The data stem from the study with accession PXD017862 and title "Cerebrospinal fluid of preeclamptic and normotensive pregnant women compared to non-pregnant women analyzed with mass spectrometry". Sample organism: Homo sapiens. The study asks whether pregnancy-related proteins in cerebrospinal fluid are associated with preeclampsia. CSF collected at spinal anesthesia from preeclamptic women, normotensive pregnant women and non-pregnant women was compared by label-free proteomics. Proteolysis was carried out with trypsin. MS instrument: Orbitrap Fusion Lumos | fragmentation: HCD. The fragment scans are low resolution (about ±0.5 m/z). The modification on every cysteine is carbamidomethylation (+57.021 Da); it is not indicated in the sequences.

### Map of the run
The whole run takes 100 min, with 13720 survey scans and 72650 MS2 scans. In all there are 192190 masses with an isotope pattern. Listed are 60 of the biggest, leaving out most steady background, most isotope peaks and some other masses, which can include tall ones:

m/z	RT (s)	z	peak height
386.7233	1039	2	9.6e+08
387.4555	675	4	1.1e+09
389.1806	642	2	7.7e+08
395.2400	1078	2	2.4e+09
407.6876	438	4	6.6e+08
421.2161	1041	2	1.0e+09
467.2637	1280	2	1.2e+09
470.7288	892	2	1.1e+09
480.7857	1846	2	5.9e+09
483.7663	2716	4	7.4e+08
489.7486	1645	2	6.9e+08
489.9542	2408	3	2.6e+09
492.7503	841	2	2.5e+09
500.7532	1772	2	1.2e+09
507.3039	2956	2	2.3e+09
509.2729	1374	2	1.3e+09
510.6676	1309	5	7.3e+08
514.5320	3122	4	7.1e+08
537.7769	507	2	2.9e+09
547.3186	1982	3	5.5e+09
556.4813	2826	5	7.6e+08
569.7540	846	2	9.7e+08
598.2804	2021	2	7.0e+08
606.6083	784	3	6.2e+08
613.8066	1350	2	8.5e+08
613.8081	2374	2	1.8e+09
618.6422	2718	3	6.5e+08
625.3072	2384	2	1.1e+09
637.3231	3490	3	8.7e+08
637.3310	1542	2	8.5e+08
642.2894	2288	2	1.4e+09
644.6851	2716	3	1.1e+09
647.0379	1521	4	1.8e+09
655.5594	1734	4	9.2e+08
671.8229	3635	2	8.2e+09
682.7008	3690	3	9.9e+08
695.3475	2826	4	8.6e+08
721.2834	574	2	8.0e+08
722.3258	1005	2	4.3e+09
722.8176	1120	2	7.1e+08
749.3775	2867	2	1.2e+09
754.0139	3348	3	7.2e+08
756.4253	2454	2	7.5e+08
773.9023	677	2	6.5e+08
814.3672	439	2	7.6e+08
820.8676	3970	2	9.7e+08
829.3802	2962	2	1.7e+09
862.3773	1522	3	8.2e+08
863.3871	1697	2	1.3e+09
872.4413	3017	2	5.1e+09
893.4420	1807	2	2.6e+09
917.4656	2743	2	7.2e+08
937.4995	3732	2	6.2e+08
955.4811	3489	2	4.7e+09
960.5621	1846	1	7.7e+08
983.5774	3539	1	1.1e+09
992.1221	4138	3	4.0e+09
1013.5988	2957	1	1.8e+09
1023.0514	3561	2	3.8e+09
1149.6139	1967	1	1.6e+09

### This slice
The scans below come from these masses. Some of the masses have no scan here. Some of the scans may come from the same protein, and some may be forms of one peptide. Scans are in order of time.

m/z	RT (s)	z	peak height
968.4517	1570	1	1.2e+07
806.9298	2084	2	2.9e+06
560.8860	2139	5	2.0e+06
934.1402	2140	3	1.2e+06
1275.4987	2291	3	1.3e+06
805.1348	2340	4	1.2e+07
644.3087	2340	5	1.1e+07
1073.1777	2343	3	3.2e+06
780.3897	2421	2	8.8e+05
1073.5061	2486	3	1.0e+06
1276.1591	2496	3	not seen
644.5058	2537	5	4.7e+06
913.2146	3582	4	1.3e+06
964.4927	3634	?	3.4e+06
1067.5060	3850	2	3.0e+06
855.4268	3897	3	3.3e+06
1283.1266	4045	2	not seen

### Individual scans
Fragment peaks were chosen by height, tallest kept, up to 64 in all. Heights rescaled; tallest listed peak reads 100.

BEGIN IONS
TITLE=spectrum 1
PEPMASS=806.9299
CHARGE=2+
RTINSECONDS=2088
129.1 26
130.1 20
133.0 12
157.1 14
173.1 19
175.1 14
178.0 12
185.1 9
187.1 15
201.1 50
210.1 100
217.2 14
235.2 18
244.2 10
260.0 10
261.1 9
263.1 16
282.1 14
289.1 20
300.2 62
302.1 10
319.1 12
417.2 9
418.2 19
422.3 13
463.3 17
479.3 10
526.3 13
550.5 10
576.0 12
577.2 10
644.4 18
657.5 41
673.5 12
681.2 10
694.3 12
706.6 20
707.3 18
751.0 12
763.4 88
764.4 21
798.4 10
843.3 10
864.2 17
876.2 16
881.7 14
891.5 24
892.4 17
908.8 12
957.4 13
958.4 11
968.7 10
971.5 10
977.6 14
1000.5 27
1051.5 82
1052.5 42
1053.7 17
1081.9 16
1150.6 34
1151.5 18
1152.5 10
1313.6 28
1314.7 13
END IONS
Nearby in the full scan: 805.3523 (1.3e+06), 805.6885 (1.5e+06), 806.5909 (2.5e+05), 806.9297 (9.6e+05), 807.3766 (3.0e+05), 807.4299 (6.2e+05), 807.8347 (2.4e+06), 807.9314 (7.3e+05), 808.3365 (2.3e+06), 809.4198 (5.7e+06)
Matched peaks:
* 175.1 = y1
* 319.1 = y3
* 418.2 = y4
* 763.4 = y7
* 891.5 = y8
* 1051.5 = y9
* 526.3 = y9(2+)
* 1150.6 = y10
* 576.0 = y10(2+)
* 1313.6 = y11
* 657.5 = y11(2+)
* 201.1 = b2
* 300.2 = b3
* 463.3 = b4
* 157.1 = y1-H2O
* 282.1 = b3-H2O
* 173.1 = a2
* 694.3 = a6
* 764.4 = y7 iso1
* 892.4 = y8 iso1
* 1052.5 = y9 iso1
* 1151.5 = y10 iso1
* 1314.7 = y11 iso1
Possible sequences:
1. SLVYVCKPTFVGSR [0.99]

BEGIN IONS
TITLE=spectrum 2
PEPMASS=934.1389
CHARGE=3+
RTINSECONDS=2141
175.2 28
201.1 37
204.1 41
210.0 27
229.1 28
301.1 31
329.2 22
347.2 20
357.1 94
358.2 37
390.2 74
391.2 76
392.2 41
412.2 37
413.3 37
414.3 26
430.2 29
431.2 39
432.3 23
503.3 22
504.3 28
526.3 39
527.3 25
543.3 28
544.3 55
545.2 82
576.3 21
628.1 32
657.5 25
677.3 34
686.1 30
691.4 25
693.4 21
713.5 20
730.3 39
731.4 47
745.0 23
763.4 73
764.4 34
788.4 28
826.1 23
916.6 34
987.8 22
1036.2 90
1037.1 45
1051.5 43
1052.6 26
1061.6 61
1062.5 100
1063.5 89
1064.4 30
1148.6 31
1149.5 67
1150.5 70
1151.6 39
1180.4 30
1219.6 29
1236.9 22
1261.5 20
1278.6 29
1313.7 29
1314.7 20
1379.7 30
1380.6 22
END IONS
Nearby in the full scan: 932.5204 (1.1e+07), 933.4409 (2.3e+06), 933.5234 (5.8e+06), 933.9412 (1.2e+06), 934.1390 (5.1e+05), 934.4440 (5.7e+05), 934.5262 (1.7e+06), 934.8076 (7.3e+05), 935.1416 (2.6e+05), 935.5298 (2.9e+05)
Relative to scan 1, this peptide measures about 1187.55 Da heavier. The peaks in common include scan 1's y1, y7, y10 and y11(2+).
Matched peaks:
* 175.2 = y1
* 763.4 = y7
* 1150.5 = y10
* 657.5 = y11(2+)
* 987.8 = y17(2+)
* 1036.2 = y18(2+)
* 691.4 = y18(3+)
* 1180.4 = y20(2+)
* 1236.9 = y21(2+)
* 329.2 = b4
* 730.3 = b7
* 826.1 = b15(2+)
* 526.3 = b10(2+) or y9(2+)
* 1051.5 = y9 or b10
* 1313.7 = y11 or b24(2+)
* 764.4 = y7 iso1
* 1151.6 = y10 iso1
Possible sequences:
1. ASGLLCQPHSHSLVYVCKPTFVGSR [0.90]

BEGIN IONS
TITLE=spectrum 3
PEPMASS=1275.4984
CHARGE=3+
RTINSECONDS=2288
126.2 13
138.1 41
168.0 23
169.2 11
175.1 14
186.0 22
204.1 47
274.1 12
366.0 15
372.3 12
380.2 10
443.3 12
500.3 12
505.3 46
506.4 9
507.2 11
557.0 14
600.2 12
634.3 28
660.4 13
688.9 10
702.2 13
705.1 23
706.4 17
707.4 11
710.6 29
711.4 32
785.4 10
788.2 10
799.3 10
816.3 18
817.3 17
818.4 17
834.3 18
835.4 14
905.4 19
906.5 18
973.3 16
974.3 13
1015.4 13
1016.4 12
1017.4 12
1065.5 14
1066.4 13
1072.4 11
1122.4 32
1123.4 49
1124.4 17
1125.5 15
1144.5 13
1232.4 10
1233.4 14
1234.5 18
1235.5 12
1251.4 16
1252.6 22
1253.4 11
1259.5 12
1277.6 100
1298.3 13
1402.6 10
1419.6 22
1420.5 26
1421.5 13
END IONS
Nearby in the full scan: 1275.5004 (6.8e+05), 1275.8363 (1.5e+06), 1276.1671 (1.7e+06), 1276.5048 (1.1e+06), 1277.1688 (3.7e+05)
Matched peaks:
* 175.1 = y1
* 505.3 = y4
* 634.3 = y5
* 834.3 = y7
* 905.4 = y8
* 1065.5 = y9
* 1122.4 = y10
* 1251.4 = y11
* 1419.6 = y13
* 816.3 = b8
* 1015.4 = b10
* 1072.4 = b11
* 1232.4 = b12
* 1233.4 = y11-H2O
* 1234.5 = y11-NH3
* 1402.6 = y13-NH3
* 799.3 = b8-NH3
* 506.4 = y4 iso1
* 1235.5 = y11-NH3 iso1
Possible sequences:
1. CPGCGQGVQAGCPGGCVEEEDGGSPAEGCAEAEGCLR [0.90]

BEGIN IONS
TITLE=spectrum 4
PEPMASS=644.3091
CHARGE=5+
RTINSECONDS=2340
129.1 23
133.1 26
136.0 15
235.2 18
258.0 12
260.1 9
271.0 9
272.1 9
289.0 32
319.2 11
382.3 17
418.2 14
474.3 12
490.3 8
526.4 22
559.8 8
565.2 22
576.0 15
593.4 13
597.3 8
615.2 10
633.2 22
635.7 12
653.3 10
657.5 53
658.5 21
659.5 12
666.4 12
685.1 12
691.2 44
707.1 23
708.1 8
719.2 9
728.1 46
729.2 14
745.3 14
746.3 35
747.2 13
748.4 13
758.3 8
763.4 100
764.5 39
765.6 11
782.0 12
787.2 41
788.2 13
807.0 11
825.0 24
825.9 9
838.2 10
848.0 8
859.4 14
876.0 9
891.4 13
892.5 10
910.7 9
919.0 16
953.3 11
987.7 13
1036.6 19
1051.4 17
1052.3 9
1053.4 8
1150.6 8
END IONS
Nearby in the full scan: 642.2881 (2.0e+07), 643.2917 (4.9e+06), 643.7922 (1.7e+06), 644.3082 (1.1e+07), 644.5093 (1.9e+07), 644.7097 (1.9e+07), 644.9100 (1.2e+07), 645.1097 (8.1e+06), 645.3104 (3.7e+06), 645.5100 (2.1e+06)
Compared with scan 2, this peptide measures about 417.11 Da heavier. Recurring here: scan 2's y7, y10 and y11(2+). Shifted by that mass: that scan's b4 to 746.3 (b7 here).
Matched peaks:
* 319.2 = y3
* 666.4 = y6
* 763.4 = y7
* 382.3 = y7(2+)
* 891.4 = y8
* 1051.4 = y9
* 526.4 = y9(2+)
* 1150.6 = y10
* 657.5 = y11(2+)
* 707.1 = y12(2+)
* 807.0 = y14(2+)
* 919.0 = y16(2+)
* 787.2 = y20(3+)
* 825.0 = y21(3+)
* 258.0 = b2
* 633.2 = b6
* 746.3 = b7
* 859.4 = b8
* 953.3 = b17(2+)
* 745.3 = y7-H2O
* 615.2 = b6-H2O
* 133.1 = a1
* 418.2 = y4 or b3
* 565.2 = y5 or b15(3+)
* 576.0 = y10(2+) or b5
* 691.2 = y18(3+) or b12(2+)
* 987.7 = y17(2+) or y26(3+)
* 136.0 = immonium Y
* 747.2 = b7 iso1
* 764.5 = y7 iso1
* 1052.3 = y9 iso1
Possible sequences:
1. CPCASGLLCQPHSHSLVYVCKPTFVGSR [0.99]

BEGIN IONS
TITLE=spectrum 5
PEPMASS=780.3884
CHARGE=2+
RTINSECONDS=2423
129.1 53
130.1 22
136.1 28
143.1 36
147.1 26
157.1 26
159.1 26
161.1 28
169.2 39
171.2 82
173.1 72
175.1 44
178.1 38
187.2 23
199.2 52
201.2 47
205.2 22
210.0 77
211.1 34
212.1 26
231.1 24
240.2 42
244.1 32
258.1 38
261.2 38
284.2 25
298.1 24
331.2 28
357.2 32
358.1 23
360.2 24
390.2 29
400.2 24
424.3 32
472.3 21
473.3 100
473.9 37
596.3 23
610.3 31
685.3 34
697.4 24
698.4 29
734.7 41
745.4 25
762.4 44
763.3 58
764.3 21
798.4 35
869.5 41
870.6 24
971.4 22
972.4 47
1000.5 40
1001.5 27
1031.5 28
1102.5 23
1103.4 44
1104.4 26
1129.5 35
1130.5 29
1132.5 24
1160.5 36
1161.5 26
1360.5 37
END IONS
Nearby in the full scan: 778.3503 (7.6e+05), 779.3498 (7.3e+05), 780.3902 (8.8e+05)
Matched peaks:
* 161.1 = y2
* 400.2 = y5
* 685.3 = y7
* 798.4 = y8
* 869.5 = y9
* 1000.5 = y10
* 1129.5 = y11
* 201.2 = b2
* 762.4 = b7
* 1031.5 = b9
* 1160.5 = b10
* 143.1 = y2-H2O
* 284.2 = b3-H2O
* 173.1 = a2
* 1132.5 = a10
* 870.6 = y9 iso1
* 1001.5 = y10 iso1
* 1130.5 = y11 iso1
* 1161.5 = b10 iso1
Possible sequences:
1. SLTEEMALREPAAAA [0.99]

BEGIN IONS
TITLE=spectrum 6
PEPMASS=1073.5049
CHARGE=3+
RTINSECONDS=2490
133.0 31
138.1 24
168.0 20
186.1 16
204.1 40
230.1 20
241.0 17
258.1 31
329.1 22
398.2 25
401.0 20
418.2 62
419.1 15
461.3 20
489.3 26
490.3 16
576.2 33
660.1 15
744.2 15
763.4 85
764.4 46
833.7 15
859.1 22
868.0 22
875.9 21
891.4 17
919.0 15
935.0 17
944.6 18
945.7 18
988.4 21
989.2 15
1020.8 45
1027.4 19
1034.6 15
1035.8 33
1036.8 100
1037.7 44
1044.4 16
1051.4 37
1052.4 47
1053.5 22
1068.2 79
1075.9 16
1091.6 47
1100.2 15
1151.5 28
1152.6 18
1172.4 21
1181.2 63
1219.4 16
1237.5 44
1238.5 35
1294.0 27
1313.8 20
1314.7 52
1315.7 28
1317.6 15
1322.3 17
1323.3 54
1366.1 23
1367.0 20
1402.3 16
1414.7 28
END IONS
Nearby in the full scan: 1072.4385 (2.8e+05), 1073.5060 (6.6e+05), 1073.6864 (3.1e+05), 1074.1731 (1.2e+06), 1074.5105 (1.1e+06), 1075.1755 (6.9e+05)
Matched peaks:
* 763.4 = y7
* 1051.4 = y9
* 919.0 = y16(2+)
* 1237.5 = y21(2+)
* 1294.0 = y22(2+)
* 1322.3 = y23(2+)
* 1366.1 = y24(2+)
* 258.1 = b2
* 489.3 = b4
* 576.2 = b5
* 944.6 = b17-H2O(2+)
* 133.0 = a1
* 230.1 = a2
* 418.2 = b3 or y4
* 875.9 = y15(2+) or y23-H2O(3+)
* 1313.8 = y11 or y23-NH3(2+)
* 764.4 = y7 iso1
Possible sequences:
1. CPCASGLLCQ[+0.9840]PHSHSLVYVCKPTFVGSR [0.35]
2. CPCASGLLCQPHSHSLVYVCKPTFVGSR[+0.9840] [0.20]
3. other [0.45]
These differ only in where the modification sits.

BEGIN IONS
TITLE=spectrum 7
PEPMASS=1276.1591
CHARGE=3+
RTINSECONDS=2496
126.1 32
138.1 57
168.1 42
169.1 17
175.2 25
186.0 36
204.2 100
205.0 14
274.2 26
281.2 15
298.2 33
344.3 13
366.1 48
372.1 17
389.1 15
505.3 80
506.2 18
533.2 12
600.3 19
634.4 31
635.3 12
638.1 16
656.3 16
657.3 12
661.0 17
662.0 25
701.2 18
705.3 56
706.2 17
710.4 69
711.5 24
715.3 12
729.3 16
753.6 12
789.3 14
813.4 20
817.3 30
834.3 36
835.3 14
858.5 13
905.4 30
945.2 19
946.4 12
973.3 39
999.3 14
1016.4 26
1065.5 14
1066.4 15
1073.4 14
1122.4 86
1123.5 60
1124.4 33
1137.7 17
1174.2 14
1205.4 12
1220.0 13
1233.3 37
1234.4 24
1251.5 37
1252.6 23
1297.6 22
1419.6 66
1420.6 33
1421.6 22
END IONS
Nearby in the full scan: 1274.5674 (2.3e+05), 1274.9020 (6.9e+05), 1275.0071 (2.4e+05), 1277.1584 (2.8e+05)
Matched peaks:
* 175.2 = y1
* 505.3 = y4
* 634.4 = y5
* 705.3 = y6
* 834.3 = y7
* 905.4 = y8
* 1065.5 = y9
* 533.2 = y9(2+)
* 1122.4 = y10
* 1251.5 = y11
* 662.0 = y12(2+)
* 1419.6 = y13
* 710.4 = y13(2+)
* 1220.0 = y23(2+)
* 945.2 = b9
* 1016.4 = b10
* 1073.4 = b11
* 1233.3 = b12
* 701.2 = b7-NH3
* 999.3 = b10-NH3
* 789.3 = a8
* 1205.4 = a12
* 817.3 = b8 or y7-NH3
* 506.2 = y4 iso1
* 635.3 = y5 iso1
* 706.2 = y6 iso1
* 835.3 = y7 iso1
* 946.4 = b9 iso1
* 1123.5 = y10 iso1
* 1234.4 = b12 iso1
* 1420.6 = y13 iso1
Possible sequences:
1. CPGCGQ[+0.9840]GVQAGCPGGCVEEEDGGSPAEGCAEAEGCLR via the M+1 peak [0.90]

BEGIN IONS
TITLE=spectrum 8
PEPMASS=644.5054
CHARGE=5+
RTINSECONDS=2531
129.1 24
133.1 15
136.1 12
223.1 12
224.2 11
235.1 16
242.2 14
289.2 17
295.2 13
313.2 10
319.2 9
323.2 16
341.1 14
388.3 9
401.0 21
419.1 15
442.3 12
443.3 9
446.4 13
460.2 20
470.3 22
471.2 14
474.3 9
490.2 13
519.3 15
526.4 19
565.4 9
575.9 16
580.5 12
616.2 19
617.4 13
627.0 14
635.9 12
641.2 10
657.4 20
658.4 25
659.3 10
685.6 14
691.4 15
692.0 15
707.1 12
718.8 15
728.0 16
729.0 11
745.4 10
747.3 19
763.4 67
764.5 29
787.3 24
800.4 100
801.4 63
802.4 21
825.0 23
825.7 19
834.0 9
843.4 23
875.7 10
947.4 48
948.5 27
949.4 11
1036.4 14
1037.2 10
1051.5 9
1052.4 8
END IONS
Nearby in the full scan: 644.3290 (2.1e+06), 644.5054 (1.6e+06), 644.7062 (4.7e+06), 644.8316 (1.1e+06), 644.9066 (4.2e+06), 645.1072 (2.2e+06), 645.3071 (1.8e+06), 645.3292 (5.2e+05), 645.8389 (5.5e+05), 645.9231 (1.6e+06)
Matched peaks: nothing assigned
Possible sequences: no reliable match

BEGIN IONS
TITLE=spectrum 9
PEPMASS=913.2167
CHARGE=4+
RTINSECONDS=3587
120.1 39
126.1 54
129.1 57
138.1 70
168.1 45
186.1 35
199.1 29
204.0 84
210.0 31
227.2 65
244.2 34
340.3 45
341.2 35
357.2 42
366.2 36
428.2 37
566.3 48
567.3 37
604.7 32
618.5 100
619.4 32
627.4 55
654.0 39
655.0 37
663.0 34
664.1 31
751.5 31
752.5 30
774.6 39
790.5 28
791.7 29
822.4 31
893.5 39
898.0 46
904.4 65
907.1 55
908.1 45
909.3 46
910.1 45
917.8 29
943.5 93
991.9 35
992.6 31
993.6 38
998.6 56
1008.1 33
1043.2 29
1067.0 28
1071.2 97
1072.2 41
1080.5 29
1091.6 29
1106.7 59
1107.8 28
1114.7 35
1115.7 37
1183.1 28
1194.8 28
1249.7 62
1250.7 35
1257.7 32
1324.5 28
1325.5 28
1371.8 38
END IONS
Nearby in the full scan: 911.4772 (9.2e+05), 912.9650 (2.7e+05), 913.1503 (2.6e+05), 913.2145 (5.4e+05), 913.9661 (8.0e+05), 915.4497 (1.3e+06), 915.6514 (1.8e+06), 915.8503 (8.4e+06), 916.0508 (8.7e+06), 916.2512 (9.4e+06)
Matched peaks:
* 357.2 = y3
* 428.2 = y4
* 751.5 = y7
* 1091.6 = y10
* 1249.7 = y12
* 790.5 = y15(2+)
* 943.5 = y18(2+)
* 1071.2 = y21(2+)
* 1106.7 = y22(2+)
* 227.2 = b2
* 909.3 = b8
* 627.4 = b11(2+)
* 1324.5 = b12
* 663.0 = b12(2+)
* 129.1 = y1-H2O
* 199.1 = a2
* 120.1 = immonium F
* 1250.7 = y12 iso1
* 1325.5 = b12 iso1
Possible sequences:
1. ILEHSDVDQDTALAGAQGFTGCLSAVQLSHVAPLK via the M+1 peak [0.90]

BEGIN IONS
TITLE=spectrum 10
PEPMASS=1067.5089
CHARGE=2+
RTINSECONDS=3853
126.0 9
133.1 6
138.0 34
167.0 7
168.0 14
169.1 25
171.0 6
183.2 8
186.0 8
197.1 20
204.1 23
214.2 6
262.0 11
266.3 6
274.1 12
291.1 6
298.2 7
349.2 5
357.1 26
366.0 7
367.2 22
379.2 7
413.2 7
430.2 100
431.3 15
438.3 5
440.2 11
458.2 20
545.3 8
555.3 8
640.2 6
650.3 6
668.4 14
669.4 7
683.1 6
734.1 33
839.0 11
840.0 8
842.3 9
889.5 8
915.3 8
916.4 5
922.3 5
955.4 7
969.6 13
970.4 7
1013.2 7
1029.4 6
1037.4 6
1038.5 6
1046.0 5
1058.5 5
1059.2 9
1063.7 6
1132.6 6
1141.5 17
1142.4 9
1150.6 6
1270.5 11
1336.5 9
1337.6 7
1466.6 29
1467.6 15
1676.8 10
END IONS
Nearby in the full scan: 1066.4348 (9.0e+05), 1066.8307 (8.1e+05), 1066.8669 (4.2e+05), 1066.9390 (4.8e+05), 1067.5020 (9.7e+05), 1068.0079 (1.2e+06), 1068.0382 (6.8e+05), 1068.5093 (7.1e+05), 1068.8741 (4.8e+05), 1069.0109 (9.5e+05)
Matched peaks:
* 262.0 = y2
* 430.2 = y4
* 545.3 = y5
* 842.3 = y7
* 955.4 = y8
* 1141.5 = y10
* 1270.5 = y11
* 1466.6 = y13
* 734.1 = y13(2+)
* 1676.8 = y15
* 839.0 = y15(2+)
* 889.5 = y16(2+)
* 969.6 = y17(2+)
* 197.1 = b2
* 357.1 = b3
* 458.2 = b4
* 555.3 = b5
* 668.4 = b6
* 413.2 = y4-NH3
* 440.2 = b4-H2O
* 650.3 = b6-H2O
* 169.1 = a2
* 640.2 = a6
* 1058.5 = parent-H2O(2+)
* 431.3 = y4 iso1
* 669.4 = b6 iso1
* 1142.4 = y10 iso1
* 1467.6 = y13 iso1
Possible sequences:
1. PVCTPLPVEGELCHDPASR [0.99]

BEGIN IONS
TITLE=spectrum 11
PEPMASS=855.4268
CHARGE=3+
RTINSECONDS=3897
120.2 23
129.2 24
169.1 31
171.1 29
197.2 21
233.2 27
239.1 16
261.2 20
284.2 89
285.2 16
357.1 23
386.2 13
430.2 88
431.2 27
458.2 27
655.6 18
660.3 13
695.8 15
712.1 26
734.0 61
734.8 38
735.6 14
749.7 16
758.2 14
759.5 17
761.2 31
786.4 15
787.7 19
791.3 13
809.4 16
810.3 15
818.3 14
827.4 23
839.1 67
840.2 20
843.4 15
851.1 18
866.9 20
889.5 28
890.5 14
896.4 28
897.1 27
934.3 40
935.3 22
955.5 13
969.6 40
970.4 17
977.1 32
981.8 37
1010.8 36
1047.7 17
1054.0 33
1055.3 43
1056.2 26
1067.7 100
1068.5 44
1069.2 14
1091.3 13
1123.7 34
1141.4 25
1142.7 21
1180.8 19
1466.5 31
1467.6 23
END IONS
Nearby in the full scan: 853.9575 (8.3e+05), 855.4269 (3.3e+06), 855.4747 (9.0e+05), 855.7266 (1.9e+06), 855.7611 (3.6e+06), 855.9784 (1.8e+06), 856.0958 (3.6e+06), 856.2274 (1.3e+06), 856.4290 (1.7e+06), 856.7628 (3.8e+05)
Compared with scan 10, this peptide measures about 430.26 Da heavier. Recurring here: scan 10's y4, y8, y10, y13, y13(2+), y15(2+), y16(2+) and y17(2+).
Matched peaks:
* 430.2 = y4
* 955.5 = y8
* 1141.4 = y10
* 1466.5 = y13
* 734.0 = y13(2+)
* 839.1 = y15(2+)
* 889.5 = y16(2+)
* 969.6 = y17(2+)
* 1067.7 = y19(2+)
* 761.2 = y20(3+)
* 171.1 = b2
* 284.2 = b3
* 1010.8 = b18(2+)
* 712.1 = y19(3+) or b13(2+)
* 120.2 = immonium F
* 1467.6 = y13 iso1
Possible sequences:
1. GLLFPVCTPLPVEGELCHDPASR [0.99]

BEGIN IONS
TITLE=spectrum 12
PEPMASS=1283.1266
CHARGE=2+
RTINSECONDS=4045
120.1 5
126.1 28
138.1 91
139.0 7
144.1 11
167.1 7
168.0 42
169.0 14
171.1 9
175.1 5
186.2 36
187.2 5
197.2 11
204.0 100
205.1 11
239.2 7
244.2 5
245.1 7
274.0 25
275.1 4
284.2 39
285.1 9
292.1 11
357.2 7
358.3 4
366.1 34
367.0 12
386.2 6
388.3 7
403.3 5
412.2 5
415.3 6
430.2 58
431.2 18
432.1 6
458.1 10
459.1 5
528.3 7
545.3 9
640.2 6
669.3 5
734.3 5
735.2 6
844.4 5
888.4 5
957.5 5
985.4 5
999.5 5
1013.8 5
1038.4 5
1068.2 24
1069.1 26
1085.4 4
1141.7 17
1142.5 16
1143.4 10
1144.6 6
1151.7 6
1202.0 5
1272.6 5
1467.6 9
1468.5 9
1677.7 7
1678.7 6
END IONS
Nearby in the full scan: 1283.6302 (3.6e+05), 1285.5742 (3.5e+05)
Matched peaks: nothing assigned
Possible sequences: unassigned

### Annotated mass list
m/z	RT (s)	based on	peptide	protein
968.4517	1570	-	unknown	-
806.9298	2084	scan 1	SLVYVCKPTFVGSR	DKK3
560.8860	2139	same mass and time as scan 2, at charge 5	ASGLLCQPHSHSLVYVCKPTFVGSR	DKK3
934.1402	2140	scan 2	ASGLLCQPHSHSLVYVCKPTFVGSR	DKK3
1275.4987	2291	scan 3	CPGCGQGVQAGCPGGCVEEEDGGSPAEGCAEAEGCLR	IGFBP6
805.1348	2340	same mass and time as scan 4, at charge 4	CPCASGLLCQPHSHSLVYVCKPTFVGSR	DKK3
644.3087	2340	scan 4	CPCASGLLCQPHSHSLVYVCKPTFVGSR	DKK3
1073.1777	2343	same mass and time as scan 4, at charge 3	CPCASGLLCQPHSHSLVYVCKPTFVGSR	DKK3
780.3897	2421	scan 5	SLTEEMALREPAAAA	DKK3
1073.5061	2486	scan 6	CPCASGLLCQ[+0.9840]PHSHSLVYVCKPTFVGSR (only a guess)	DKK3, if the peptide is right
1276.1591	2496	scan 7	CPGCGQ[+0.9840]GVQAGCPGGCVEEEDGGSPAEGCAEAEGCLR via the M+1 peak	IGFBP6
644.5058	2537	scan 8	unknown	-
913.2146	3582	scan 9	ILEHSDVDQDTALAGAQGFTGCLSAVQLSHVAPLK via the M+1 peak	CNTNAP4
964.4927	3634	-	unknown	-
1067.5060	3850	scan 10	PVCTPLPVEGELCHDPASR	DKK3
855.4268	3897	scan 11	GLLFPVCTPLPVEGELCHDPASR	DKK3
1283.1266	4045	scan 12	unknown	-

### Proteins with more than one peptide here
- Scans 1, 2, 4, 5, 10 and 11: 6 peptides of Dickkopf-related protein 3 (DKK3, Q9UBP4). These scans cover residues 225-247, 265-292 and 327-341 of its 350 residues. Scan 6 may belong here too.